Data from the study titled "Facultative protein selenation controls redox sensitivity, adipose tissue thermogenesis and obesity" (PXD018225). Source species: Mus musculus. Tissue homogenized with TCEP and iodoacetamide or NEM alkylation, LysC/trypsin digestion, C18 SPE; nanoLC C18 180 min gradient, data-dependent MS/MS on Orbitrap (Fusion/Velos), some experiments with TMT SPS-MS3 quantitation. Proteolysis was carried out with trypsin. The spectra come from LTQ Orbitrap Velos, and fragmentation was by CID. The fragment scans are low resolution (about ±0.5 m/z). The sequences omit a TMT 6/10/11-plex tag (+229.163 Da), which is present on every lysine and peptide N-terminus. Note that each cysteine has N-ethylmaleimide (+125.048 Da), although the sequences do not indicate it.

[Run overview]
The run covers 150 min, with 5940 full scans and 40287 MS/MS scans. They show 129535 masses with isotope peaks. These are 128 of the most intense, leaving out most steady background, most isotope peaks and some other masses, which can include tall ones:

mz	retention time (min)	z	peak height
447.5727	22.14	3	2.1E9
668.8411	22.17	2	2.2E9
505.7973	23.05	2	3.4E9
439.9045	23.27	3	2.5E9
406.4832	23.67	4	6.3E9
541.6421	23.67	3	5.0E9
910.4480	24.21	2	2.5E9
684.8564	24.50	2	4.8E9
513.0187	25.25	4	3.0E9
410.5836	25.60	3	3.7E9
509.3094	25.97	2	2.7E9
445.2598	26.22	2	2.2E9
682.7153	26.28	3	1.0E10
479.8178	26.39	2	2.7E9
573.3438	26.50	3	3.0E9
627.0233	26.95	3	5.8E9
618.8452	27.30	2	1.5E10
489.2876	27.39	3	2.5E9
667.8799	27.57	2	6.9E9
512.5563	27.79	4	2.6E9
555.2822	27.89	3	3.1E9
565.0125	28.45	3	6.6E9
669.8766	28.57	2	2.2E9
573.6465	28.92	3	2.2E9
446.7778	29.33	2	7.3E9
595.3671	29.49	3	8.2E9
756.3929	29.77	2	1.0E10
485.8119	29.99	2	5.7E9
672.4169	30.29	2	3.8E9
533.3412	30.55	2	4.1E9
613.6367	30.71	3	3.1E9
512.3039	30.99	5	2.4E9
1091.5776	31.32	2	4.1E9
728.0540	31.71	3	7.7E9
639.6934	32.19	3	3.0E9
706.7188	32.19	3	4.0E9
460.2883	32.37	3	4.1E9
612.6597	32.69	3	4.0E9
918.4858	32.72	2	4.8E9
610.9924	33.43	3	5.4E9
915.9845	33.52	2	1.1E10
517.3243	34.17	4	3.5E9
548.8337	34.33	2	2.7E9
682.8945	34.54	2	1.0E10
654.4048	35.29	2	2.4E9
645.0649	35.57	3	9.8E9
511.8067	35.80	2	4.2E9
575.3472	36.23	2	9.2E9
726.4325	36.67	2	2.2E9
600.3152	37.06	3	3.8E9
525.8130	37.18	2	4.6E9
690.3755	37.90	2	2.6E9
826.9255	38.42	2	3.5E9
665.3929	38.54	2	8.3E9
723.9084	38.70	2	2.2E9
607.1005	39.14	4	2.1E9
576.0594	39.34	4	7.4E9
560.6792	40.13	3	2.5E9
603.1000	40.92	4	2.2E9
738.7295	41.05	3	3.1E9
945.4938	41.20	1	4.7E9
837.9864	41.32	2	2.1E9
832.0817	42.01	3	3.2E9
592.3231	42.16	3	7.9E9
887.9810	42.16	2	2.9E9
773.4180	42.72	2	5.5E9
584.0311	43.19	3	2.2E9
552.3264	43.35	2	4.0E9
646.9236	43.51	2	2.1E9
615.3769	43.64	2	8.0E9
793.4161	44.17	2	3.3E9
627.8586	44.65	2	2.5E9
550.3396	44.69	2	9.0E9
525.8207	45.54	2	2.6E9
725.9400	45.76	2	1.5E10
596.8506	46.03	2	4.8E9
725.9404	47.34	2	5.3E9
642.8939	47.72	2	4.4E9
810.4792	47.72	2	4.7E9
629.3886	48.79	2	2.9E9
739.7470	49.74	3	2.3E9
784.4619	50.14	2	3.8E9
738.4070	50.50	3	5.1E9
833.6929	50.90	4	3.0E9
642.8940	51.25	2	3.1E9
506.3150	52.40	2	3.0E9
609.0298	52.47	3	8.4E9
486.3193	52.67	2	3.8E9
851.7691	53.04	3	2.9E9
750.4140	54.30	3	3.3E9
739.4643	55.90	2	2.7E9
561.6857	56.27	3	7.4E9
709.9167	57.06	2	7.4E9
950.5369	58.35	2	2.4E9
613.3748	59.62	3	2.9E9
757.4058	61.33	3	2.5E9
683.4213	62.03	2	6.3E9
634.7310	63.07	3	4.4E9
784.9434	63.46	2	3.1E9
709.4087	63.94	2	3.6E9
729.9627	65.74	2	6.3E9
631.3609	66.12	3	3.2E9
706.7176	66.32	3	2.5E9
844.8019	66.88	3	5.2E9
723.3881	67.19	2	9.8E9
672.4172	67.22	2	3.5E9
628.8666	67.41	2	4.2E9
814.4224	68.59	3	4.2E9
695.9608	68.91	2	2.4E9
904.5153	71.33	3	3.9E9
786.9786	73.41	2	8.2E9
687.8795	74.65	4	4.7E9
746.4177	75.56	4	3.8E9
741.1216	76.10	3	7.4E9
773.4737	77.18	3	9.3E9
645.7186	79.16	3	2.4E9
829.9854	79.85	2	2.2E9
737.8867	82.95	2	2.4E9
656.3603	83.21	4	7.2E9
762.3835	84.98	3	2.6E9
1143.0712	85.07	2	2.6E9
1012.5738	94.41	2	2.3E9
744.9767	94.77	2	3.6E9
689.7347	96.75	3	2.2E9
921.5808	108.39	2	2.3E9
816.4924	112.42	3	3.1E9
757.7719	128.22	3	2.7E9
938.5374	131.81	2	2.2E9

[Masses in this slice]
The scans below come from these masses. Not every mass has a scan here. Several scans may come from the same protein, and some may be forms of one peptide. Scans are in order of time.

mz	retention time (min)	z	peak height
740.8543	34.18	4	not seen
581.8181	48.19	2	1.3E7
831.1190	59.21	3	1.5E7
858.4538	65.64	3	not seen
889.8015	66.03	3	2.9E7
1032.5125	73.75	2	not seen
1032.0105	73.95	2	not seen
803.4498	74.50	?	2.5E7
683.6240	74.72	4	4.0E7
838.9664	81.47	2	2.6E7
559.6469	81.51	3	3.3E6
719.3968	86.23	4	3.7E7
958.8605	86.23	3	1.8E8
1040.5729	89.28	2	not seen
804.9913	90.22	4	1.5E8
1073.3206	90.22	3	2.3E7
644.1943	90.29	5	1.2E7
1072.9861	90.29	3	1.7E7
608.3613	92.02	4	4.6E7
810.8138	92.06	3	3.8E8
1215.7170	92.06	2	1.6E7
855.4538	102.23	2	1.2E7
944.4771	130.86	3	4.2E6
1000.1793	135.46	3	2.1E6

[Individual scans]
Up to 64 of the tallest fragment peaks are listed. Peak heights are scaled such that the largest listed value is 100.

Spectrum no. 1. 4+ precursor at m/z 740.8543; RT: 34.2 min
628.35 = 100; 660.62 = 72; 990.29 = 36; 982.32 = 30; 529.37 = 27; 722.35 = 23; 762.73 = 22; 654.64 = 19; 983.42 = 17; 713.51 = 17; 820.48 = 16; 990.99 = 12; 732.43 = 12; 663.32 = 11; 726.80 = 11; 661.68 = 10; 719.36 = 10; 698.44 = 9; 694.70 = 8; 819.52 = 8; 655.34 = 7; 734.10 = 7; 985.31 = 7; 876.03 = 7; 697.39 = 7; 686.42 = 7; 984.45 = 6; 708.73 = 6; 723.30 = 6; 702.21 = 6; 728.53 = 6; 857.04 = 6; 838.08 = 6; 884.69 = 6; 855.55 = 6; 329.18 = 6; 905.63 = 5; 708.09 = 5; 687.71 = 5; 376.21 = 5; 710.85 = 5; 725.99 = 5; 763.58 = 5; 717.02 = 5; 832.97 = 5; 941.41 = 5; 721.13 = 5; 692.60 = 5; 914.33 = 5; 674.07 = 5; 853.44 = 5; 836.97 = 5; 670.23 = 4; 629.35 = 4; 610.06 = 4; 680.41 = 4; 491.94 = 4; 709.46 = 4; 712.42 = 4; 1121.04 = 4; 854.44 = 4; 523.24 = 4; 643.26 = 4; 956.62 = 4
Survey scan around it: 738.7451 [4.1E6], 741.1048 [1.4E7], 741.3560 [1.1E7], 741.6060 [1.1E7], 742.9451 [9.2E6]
Proposed sequence: EYTVMEPDQDGAAPSHTHIYQWR, 0.90
What each peak is: y16^3+ 628.35 | y17^3+ 660.62 | y10^2+ 663.32 | y11^2+ 698.44 | b10^2+ 719.36 | b4 722.35 | b4 isotope 723.30 | y12^2+ 734.10 | y13^2+ 762.73 | b5 853.44 | y16^2+ 941.41 | b6 982.32 | b6 isotope 983.42 | y17^2+ 990.29

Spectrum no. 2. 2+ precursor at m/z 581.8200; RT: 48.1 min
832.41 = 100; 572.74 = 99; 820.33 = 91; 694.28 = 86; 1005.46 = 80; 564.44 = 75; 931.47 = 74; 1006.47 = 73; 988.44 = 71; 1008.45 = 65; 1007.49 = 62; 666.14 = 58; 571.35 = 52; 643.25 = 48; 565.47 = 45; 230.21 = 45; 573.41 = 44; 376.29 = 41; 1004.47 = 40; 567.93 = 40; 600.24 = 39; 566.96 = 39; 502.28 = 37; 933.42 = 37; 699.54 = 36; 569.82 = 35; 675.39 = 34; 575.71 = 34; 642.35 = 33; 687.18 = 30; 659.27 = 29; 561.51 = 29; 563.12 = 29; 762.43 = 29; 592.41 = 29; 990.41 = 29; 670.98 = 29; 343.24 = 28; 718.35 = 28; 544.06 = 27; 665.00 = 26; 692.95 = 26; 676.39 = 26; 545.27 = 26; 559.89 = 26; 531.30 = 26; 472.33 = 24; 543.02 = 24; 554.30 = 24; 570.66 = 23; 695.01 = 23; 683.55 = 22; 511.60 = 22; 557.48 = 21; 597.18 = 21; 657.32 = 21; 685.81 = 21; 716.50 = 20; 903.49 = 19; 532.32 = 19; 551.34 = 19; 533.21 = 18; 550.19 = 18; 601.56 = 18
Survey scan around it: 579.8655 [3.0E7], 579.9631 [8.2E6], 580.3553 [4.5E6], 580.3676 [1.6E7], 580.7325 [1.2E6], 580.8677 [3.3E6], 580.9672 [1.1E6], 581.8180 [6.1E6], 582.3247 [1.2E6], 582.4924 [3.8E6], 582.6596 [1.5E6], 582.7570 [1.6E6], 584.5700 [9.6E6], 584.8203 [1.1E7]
Proposed sequence: LCFNVGR, 0.85
What each peak is: b1 343.24 | b2 571.35 | prec-18^2+ 572.74 | y5 592.41 | b3 718.35 | y6 820.33 | b4 832.41 | a5 903.49 | b5 931.47 | b6 988.44

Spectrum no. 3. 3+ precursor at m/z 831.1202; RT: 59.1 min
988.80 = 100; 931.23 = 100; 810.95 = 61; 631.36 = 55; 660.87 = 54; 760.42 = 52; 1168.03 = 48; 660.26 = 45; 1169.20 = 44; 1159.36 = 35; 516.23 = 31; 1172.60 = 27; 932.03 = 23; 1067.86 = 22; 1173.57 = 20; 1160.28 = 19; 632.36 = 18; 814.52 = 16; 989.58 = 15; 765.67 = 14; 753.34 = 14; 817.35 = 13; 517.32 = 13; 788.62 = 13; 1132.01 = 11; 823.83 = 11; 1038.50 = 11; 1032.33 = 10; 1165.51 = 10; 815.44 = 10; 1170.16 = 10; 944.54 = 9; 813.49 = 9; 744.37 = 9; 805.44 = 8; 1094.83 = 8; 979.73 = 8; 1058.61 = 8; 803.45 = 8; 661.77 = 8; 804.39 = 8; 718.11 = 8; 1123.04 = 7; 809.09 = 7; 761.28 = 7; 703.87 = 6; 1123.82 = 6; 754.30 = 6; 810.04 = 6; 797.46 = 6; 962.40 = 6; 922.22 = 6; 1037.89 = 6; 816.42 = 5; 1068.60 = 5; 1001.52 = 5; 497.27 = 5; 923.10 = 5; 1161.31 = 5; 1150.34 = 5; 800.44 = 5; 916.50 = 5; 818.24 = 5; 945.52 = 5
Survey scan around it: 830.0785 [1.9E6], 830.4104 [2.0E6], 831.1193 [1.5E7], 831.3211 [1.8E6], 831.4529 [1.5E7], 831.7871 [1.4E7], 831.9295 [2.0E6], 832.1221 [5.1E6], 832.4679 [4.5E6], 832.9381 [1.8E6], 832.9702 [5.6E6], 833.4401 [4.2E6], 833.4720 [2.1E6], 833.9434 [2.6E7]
Proposed sequence: QASDLSLIDKESDDVLER, 0.99
What each peak is: b3 or y4 516.23 | y5 631.36 | y5 isotope 632.36 | y9^2+ 660.26 | b5 744.37 | a6 803.45 | b6-18 813.49 | a7 916.50 | y14^2+ or b13^2+ 931.23 | b7 944.54 | b7 isotope 945.52 | y8 962.40 | b14-18^2+ or y15-18^2+ 979.73 | y15^2+ or b14^2+ 988.80 | y16^2+ 1032.33 | b15^2+ 1038.50 | y17-18^2+ 1058.61 | y17^2+ 1067.86 | b16^2+ 1094.83 | b17^2+ 1159.36 | b9 1172.60 | b9 isotope 1173.57

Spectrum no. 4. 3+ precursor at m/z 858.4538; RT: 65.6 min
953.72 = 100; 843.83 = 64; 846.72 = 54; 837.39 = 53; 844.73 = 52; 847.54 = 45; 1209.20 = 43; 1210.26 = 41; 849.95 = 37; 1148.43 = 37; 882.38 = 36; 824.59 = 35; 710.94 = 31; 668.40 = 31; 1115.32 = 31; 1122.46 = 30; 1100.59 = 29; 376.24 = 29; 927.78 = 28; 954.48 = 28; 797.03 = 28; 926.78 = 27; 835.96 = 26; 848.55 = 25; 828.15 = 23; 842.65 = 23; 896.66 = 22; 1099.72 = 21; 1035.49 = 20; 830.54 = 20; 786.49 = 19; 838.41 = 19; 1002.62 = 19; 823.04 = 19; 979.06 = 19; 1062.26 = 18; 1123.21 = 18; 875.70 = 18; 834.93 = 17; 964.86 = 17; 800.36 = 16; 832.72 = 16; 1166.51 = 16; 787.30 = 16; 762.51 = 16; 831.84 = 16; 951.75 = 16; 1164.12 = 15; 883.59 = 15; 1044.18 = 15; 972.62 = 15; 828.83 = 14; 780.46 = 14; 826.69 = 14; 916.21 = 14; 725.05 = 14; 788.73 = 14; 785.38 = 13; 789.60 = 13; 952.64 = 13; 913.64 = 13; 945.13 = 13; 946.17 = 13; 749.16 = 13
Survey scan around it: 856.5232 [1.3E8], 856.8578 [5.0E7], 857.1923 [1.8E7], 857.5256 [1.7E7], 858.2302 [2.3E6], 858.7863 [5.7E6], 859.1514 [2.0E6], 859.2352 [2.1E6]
Proposed sequence: DKATQTESAWAEEYEK, 0.98
What each peak is: y1 376.24 | y3 668.40 | y11^2+ 786.49 | b11^2+ 824.59 | b13^2+ 953.72 | b5 1002.62 | b14^2+ 1035.49 | b15^2+ 1099.72 | y15^2+ 1115.32 | y7-17 1166.51

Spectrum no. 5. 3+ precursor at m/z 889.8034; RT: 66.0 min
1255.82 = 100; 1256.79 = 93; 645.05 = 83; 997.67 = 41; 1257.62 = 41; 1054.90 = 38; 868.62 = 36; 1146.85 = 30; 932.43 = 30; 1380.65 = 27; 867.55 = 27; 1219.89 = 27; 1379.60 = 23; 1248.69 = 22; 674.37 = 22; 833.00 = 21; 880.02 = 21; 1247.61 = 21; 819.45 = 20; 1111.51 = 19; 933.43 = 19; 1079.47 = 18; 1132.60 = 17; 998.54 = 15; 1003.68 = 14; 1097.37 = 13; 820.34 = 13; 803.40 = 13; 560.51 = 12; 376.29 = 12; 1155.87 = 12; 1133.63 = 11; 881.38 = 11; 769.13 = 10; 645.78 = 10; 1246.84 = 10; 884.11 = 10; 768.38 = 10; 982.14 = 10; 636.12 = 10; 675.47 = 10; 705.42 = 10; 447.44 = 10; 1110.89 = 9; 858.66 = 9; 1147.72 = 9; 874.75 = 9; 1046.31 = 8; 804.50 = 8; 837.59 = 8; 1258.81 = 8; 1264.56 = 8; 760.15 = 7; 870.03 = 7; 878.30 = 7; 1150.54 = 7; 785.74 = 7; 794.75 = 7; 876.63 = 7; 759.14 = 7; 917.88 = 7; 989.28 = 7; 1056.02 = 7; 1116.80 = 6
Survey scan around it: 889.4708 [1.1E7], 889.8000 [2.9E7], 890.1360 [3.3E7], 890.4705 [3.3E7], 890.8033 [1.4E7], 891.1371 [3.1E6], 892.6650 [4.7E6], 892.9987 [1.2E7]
Proposed sequence: SN(-nh3)GAYNIFANDRESIENLAK, 0.65
What each peak is: y1 376.29 | y3 560.51 | y9^2+ 645.05 | y4 674.37 | y4 isotope 675.47 | b5 705.42 | b12^2+ 768.38 | y12^2+ 794.75 | y5 803.40 | y5 isotope 804.50 | b6 819.45 | b6 isotope 820.34 | b13^2+ 833.00 | b14-18^2+ 867.55 | y13^2+ 868.62 | b14^2+ 876.63 | b7 932.43 | b7 isotope 933.43 | y15^2+ 982.14 | b16^2+ 997.67 | y7 1003.68 | b17^2+ 1054.90 | b8 1079.47 | b18^2+ 1111.51 | y8 1132.60 | y8 isotope 1133.63 | b19^2+ 1146.85 | b9 1150.54 | b10 1264.56 | b11 1379.60

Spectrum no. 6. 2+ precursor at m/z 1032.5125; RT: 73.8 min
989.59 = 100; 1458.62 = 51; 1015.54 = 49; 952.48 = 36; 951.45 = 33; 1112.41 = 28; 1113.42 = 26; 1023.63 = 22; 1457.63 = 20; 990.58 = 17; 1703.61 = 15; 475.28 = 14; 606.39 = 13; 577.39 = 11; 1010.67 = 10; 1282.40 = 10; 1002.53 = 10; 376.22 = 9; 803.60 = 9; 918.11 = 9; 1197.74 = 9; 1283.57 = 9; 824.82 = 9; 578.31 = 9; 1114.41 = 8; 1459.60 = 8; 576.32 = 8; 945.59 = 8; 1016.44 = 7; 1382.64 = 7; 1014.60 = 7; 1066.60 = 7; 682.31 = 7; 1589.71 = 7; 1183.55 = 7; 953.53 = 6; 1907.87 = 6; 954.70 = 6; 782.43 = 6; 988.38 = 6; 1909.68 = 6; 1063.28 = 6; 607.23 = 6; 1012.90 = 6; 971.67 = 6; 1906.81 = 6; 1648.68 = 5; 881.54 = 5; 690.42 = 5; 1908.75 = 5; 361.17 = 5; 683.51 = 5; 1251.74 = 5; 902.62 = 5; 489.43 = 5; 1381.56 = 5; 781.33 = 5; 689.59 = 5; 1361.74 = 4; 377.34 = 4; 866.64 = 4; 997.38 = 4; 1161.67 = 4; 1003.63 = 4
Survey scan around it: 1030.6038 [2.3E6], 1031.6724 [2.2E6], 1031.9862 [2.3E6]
Proposed sequence: MNMPYMDAVVHEIQR picked at isotope +1, 0.80 or MNMPYMDAVVHEIQ(deam)R, 0.15
The 1 Da shift has two readings: isotope or deamidation.
What each peak is for the leading candidate: b1 361.17 | b2 475.28 | b3 606.39 | b3 isotope 607.23 | y5 682.31 | y6 781.33 | b12^2+ 824.82 | y8 951.45 | b6 997.38 | y9 1066.60 | b7 1112.41 | b8 1183.55 | y10 1197.74 | b9 1282.40 | b9 isotope 1283.57 | b10 1381.56 | y12 1457.63

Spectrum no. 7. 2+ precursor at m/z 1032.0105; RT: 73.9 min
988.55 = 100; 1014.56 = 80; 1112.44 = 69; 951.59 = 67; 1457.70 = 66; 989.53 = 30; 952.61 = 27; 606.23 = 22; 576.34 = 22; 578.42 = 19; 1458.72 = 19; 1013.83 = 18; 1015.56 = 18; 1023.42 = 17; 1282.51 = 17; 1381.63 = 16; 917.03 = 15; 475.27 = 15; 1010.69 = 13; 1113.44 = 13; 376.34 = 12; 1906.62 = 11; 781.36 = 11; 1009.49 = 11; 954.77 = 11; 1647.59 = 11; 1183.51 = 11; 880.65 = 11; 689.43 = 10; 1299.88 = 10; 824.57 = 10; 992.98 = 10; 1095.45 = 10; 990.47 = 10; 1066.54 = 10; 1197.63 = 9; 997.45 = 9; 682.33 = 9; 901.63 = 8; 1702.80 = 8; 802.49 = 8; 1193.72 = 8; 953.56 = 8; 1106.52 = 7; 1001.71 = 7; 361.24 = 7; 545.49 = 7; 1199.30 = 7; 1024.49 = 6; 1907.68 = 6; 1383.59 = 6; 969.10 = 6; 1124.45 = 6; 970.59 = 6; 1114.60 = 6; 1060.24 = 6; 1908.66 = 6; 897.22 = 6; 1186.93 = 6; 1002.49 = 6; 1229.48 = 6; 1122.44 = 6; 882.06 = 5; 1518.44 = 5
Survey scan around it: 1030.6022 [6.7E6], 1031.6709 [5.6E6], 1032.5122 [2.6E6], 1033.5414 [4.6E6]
Proposed sequence: MNMPYMDAVVHEIQR, 0.99
What each peak is: b1 361.24 | b2 475.27 | a3 578.42 | b3 606.23 | y5 682.33 | y6 781.36 | b12^2+ 824.57 | y8 951.59 | y8 isotope 952.61 | b6 997.45 | y9 1066.54 | b7-17 1095.45 | b7 1112.44 | b7 isotope 1113.44 | b8 1183.51 | y10 1197.63 | b9 1282.51 | b10 1381.63 | y12 1457.70 | y12 isotope 1458.72 | b12 1647.59 | y14 1702.80

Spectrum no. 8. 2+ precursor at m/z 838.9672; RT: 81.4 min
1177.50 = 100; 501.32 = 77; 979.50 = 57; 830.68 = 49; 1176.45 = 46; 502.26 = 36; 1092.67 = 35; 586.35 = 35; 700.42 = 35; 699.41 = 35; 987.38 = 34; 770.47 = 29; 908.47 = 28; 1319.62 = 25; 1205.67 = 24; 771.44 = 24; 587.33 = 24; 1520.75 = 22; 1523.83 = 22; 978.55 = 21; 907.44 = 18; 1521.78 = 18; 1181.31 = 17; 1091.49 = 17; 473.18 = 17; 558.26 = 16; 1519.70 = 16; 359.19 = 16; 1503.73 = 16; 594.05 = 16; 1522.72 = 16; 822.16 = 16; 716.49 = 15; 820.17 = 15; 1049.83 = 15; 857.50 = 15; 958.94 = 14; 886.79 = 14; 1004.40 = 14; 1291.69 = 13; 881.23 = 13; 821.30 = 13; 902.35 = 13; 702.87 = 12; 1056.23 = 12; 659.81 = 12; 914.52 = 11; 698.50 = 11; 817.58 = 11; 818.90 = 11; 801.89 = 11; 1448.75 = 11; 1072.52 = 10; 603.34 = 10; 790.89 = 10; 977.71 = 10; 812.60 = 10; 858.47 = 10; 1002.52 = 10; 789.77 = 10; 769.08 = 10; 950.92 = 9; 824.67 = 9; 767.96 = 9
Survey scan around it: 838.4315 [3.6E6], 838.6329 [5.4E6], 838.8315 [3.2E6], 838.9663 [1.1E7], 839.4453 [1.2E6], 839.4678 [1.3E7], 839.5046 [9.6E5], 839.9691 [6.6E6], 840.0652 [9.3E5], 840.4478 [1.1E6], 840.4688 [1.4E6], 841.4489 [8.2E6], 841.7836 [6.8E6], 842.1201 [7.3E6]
Proposed sequence: ENLLASFGDNIVR, 0.99
What each peak is: b1 359.19 | b2 473.18 | y4 501.32 | a3 558.26 | b3 586.35 | y12^2+ 659.81 | b4 699.41 | b5 770.47 | b6 857.50 | b6 isotope 858.47 | y8 907.44 | y9 978.55 | y10 1091.49

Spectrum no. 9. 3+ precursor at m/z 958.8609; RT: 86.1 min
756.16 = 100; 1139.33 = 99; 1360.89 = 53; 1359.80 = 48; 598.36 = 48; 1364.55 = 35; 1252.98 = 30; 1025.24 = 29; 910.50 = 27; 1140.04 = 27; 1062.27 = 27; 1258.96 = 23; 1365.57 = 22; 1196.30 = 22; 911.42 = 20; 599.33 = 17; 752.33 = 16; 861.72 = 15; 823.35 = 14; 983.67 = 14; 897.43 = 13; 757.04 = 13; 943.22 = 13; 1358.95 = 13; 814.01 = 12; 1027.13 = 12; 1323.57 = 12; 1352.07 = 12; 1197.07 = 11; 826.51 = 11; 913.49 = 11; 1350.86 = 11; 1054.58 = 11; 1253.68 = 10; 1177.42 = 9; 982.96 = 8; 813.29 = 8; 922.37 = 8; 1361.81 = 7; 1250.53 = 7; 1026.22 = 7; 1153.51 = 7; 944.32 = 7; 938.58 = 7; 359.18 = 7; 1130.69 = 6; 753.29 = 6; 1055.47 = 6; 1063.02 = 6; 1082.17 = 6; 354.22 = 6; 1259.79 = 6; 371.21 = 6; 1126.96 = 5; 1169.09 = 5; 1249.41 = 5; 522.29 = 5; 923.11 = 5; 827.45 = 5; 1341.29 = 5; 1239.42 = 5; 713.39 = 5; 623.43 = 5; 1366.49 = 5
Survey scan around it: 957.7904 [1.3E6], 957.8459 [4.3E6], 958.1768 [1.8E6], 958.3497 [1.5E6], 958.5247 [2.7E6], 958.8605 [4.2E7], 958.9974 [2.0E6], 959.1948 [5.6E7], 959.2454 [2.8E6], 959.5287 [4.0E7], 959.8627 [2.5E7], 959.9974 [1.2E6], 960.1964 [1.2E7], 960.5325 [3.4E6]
Proposed sequence: EYTEASPLEDKVVELDNIPVR, 0.99
What each peak is: y3-17 354.22 | b1 359.18 | y3 371.21 | b2 522.29 | y5 598.36 | y5 isotope 599.33 | y6 713.39 | b4 752.33 | b4 isotope 753.29 | y11^2+ 756.16 | y12^2+ 813.29 | b5 823.35 | y7 826.51 | y7 isotope 827.45 | b11^2+ 861.72 | b6 910.50 | b6 isotope 911.42 | y15^2+ 982.96 | b14^2+ 1025.24 | y9 1054.58 | y9 isotope 1055.47 | y17^2+ 1062.27 | b16^2+ 1139.33 | y10 1153.51 | y19^2+ 1177.42 | b17^2+ 1196.30 | b18^2+ 1252.98 | y20^2+ 1258.96 | b20^2+ 1350.86 | b10 1364.55 | b10 isotope 1365.57

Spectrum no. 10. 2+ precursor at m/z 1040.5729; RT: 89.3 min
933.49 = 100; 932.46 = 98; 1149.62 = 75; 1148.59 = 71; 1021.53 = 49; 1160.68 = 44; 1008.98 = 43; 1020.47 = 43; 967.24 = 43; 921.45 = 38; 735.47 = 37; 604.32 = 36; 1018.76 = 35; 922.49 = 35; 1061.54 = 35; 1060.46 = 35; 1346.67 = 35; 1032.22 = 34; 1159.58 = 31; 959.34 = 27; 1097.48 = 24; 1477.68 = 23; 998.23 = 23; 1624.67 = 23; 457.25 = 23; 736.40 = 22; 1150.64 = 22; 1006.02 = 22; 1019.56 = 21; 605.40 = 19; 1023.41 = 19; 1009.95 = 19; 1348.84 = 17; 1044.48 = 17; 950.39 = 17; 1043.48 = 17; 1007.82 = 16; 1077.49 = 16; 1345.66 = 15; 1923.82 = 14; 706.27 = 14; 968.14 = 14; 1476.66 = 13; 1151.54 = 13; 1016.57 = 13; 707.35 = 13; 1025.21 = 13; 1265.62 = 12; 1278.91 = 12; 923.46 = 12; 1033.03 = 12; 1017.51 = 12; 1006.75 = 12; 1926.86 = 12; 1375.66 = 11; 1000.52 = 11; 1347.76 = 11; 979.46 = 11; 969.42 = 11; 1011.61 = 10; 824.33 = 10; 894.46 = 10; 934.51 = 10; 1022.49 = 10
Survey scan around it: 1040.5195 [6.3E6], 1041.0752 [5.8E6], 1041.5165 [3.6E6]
Proposed sequence: NLFMWVQPETTQK, 0.99
What each peak is: b2 457.25 | b3 604.32 | y4 706.27 | b4 735.47 | b4 isotope 736.40 | b5 921.45 | y6 932.46 | b6 1020.47 | y7-17 1043.48 | y7 1060.46 | b7 1148.59 | y8 1159.58 | y9 1345.66 | y10 1476.66

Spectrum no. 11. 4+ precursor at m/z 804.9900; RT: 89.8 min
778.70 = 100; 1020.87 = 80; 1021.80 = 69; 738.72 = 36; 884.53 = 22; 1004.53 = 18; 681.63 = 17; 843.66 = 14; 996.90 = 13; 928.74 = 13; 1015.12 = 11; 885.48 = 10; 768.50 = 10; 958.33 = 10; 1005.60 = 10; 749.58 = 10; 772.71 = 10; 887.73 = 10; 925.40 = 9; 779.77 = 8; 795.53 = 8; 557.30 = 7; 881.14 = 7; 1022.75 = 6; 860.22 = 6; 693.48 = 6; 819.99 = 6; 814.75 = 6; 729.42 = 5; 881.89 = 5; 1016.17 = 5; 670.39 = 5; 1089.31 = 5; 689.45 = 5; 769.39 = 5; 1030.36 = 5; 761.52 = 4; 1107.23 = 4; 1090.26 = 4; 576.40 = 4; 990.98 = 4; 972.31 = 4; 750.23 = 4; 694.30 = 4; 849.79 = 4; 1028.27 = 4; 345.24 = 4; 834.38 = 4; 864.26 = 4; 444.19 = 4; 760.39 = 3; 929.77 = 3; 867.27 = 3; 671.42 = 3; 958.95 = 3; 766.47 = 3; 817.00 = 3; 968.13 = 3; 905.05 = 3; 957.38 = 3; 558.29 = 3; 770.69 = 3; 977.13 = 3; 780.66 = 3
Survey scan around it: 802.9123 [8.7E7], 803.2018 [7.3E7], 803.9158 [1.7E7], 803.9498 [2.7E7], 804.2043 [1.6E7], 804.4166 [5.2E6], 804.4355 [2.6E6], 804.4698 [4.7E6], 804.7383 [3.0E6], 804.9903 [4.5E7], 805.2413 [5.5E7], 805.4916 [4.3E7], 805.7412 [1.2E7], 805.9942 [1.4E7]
Proposed sequence: DVIIVDSGKIEVEKPFAIAKE, 0.99
What each peak is: b2 444.19 | b3 557.30 | y3 576.40 | b4 670.39 | y8^2+ 681.63 | y4 689.45 | b14^3+ 738.72 | y14^3+ 749.58 | y5 760.39 | y15^3+ 778.70 | y10^2+ 795.53 | b17^3+ 843.66 | y11^2+ 860.22 | b6 884.53 | b6 isotope 885.48 | y18^3+ 887.73 | y19^3+ 925.40 | b13^2+ 928.74 | y20^3+ 958.33 | y7 1004.53 | y7 isotope 1005.60 | b14^2+ 1107.23

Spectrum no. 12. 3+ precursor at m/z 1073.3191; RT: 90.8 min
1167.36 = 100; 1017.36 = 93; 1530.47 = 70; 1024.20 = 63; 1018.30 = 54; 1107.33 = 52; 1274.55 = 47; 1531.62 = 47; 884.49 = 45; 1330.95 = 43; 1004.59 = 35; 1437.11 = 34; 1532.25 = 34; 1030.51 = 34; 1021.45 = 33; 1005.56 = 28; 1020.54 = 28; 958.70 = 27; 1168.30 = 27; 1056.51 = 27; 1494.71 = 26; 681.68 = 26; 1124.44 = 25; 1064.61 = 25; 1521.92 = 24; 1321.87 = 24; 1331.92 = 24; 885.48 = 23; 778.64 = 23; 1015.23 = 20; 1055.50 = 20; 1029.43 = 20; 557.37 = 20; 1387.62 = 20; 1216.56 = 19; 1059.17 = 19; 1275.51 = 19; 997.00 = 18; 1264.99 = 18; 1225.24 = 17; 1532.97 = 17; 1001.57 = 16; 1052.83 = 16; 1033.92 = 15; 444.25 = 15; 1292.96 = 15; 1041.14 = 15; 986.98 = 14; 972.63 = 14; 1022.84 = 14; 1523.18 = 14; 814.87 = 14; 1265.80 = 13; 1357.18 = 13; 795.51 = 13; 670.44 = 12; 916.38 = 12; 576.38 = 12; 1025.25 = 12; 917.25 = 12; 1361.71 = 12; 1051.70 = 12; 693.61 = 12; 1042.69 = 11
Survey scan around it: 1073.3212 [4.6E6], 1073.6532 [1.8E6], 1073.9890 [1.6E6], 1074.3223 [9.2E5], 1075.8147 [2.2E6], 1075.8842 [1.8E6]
Proposed sequence: DVIIVDSGKIEVEKPFAIAKE picked at isotope +1, 0.99
What each peak is: b2 444.25 | b3 557.37 | y3 576.38 | b4 670.44 | y8^2+ 681.68 | b9^2+ 693.61 | y15^3+ 778.64 | y10^2+ 795.51 | b11^2+ 814.87 | b6 884.49 | b6 isotope 885.48 | y7 1004.59 | y7 isotope 1005.56 | b20^3+ 1024.20 | b14^2+ 1107.33 | y15^2+ 1167.36 | b17^2+ 1264.99 | y17^2+ 1274.55 | y18^2+ 1330.95 | b19^2+ 1357.18 | y8 1361.71 | y19^2+ 1387.62 | y20^2+ 1437.11

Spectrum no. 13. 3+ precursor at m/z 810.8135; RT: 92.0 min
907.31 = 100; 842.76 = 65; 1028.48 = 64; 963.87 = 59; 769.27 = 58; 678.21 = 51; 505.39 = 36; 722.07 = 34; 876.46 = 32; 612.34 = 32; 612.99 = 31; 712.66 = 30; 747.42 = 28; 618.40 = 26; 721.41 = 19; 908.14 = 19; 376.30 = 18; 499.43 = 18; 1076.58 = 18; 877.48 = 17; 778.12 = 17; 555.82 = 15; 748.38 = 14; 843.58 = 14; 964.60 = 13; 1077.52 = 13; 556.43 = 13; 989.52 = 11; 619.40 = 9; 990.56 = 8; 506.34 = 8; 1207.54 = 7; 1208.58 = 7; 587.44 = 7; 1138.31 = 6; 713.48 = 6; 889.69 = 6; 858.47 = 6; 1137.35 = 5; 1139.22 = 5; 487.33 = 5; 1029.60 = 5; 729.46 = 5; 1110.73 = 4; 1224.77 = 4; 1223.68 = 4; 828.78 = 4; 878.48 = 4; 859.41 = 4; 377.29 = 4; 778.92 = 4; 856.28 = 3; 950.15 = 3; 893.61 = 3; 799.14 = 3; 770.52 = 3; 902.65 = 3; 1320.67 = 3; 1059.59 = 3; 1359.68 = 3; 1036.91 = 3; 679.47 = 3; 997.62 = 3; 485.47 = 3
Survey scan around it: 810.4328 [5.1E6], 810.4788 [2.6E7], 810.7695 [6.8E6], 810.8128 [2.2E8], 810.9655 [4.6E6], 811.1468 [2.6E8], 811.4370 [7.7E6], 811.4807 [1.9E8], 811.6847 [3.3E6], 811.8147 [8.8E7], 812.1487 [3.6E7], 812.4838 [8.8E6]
Proposed sequence: KPSPEILMSLEELEK, 0.99
What each peak is: y1 376.30 | y1 isotope 377.29 | y2-18 487.33 | b5^2+ 499.43 | y2 505.39 | y2 isotope 506.34 | b6^2+ 555.82 | b1 587.44 | b7^2+ 612.34 | y3 618.40 | y3 isotope 619.40 | b8^2+ 678.21 | b9^2+ 721.41 | y4-18 729.46 | y4 747.42 | y4 isotope 748.38 | b10^2+ 778.12 | b11^2+ 842.76 | y5-18 858.47 | y5 876.46 | y5 isotope 877.48 | b12^2+ 907.31 | b13^2+ 963.87 | y6 989.52 | y6 isotope 990.56 | b5 997.62 | b14^2+ 1028.48 | y7-17 1059.59 | y7 1076.58 | y7 isotope 1077.52 | b6 1110.73 | y8 1207.54 | y8 isotope 1208.58 | b7 1223.68 | y9 1320.67

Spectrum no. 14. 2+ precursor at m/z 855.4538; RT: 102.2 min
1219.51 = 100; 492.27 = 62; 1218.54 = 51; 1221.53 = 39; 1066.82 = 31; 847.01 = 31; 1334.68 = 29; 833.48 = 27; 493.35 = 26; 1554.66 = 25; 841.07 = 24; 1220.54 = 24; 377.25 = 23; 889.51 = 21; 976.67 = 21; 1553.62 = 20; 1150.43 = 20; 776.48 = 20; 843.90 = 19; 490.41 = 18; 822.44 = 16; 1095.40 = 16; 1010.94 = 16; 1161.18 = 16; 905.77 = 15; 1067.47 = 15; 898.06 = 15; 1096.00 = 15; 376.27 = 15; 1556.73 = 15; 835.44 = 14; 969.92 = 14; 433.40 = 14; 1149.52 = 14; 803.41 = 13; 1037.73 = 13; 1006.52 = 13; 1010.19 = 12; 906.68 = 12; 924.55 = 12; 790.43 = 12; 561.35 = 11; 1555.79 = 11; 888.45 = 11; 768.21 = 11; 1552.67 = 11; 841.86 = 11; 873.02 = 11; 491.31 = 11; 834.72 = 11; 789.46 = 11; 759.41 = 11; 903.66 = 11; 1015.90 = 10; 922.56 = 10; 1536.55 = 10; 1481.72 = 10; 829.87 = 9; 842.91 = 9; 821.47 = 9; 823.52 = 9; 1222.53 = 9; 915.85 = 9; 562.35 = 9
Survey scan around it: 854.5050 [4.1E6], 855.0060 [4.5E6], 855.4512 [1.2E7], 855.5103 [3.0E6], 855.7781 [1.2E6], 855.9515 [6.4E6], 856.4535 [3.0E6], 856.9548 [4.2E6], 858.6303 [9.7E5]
Proposed sequence: FLACVSQDGFLR, 0.98
What each peak is: b1 377.25 | b2 490.41 | y4 492.27 | y4 isotope 493.35 | b3 561.35 | b4 789.46 | y7 822.44 | y7 isotope 823.52 | b5 888.45 | y9 1149.52 | b8 1218.54 | y10 1220.54

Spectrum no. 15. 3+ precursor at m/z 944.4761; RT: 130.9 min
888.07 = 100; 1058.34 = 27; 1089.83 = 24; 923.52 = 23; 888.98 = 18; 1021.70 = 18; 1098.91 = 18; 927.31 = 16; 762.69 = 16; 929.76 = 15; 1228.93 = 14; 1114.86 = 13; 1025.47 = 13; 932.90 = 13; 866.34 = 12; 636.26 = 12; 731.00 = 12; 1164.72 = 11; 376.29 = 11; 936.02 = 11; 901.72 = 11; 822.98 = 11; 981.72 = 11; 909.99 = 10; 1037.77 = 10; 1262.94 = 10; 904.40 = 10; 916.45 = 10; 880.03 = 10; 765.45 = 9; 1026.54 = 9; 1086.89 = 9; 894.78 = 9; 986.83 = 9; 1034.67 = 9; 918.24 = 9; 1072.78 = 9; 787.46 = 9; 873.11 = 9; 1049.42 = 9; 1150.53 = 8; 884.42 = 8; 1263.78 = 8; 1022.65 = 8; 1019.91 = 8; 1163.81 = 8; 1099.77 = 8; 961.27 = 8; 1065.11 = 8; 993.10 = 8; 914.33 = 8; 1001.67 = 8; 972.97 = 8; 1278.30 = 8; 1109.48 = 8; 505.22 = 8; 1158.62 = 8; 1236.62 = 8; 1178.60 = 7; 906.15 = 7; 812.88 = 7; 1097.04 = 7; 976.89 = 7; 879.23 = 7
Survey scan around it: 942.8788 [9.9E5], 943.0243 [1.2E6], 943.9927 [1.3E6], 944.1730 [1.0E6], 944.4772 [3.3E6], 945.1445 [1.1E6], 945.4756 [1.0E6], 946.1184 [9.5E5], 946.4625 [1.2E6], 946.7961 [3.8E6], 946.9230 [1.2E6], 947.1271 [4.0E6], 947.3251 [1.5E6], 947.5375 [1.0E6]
Proposed sequence: SSQQDINFINFTCLTEMEK, 0.99
What each peak is: y1 376.29 | y2 505.22 | y3 636.26 | b11^2+ 762.69 | y4 765.45 | b12^2+ 812.88 | y5 866.34 | b6 888.07 | b6 isotope 888.98 | b13^2+ 927.31 | y13^2+ 972.97 | y15^2+ 1086.89 | b16^2+ 1098.91 | y16^2+ 1150.53 | b18^2+ 1228.93

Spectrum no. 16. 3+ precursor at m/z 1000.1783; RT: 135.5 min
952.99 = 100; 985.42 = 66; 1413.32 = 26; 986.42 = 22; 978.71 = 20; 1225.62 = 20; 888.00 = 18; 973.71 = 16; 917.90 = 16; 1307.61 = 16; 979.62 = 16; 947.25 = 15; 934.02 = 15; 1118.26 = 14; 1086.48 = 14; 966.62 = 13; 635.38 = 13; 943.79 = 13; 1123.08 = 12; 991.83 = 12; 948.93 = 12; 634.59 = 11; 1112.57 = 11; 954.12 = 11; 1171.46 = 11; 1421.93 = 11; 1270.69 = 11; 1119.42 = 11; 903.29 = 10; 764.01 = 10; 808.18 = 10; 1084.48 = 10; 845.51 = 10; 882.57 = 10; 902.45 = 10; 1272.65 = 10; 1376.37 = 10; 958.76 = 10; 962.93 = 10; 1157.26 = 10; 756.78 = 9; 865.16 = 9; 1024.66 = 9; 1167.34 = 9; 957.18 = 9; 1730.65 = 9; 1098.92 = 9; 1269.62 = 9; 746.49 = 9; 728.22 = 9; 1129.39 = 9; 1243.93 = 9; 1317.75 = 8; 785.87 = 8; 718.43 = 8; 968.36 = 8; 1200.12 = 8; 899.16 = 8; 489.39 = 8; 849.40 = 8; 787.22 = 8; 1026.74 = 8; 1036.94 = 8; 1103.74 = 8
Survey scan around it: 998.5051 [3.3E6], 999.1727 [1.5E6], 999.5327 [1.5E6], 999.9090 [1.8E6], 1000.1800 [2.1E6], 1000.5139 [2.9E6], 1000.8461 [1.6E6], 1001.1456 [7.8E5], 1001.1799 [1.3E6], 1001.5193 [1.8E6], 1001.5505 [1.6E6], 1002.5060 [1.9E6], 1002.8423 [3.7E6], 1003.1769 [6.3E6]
Proposed sequence: no peptide assigned

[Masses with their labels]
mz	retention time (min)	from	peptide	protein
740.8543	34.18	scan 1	EYTVMEPDQDGAAPSHTHIYQWR	Nid1
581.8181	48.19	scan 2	LCFNVGR	Wdr20
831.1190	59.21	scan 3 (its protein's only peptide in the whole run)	QASDLSLIDKESDDVLER	Taf5 (rests on one peptide)
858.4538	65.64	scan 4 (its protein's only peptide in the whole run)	DKATQTESAWAEEYEK	Fam117b (rests on one peptide)
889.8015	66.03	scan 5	SN(-nh3)GAYNIFANDRESIENLAK (uncertain)	Nid1, if the peptide is right
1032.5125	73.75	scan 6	MNMPYMDAVVHEIQR picked at isotope +1 (uncertain)	Cyp2e1
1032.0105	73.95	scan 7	MNMPYMDAVVHEIQR	Cyp2e1
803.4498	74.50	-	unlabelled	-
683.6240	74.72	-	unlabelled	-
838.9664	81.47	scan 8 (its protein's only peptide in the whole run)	ENLLASFGDNIVR	Jmjd8 (rests on one peptide)
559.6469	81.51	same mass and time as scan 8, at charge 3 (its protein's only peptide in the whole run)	ENLLASFGDNIVR	Jmjd8 (rests on one peptide)
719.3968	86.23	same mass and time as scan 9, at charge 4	EYTEASPLEDKVVELDNIPVR	Vps13a
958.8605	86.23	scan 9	EYTEASPLEDKVVELDNIPVR	Vps13a
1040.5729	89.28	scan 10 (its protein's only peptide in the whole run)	NLFMWVQPETTQK	Gramd4 (rests on one peptide)
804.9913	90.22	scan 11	DVIIVDSGKIEVEKPFAIAKE	Ppib
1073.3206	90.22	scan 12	DVIIVDSGKIEVEKPFAIAKE picked at isotope +1	Ppib
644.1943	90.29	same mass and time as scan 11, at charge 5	DVIIVDSGKIEVEKPFAIAKE	Ppib
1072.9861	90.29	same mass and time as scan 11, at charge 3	DVIIVDSGKIEVEKPFAIAKE	Ppib
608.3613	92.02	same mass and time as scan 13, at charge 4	KPSPEILMSLEELEK	Vps13a
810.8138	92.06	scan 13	KPSPEILMSLEELEK	Vps13a
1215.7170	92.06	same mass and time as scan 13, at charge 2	KPSPEILMSLEELEK	Vps13a
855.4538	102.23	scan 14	FLACVSQDGFLR	Wdr20
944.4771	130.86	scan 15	SSQQDINFINFTCLTEMEK	Vps13a
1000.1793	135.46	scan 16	unlabelled	-

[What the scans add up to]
- Scans 2 and 14: 2 peptides of WD repeat-containing protein 20 (Wdr20, Q3UWE6). These scans cover residues 65-71 and 234-245 of its 569 residues.
- Scans 9, 13 and 15: 3 peptides of Intermembrane lipid transfer protein VPS13A (Vps13a, Q5H8C4). These scans cover residues 377-391, 2166-2184 and 2576-2596 of its 3166 residues.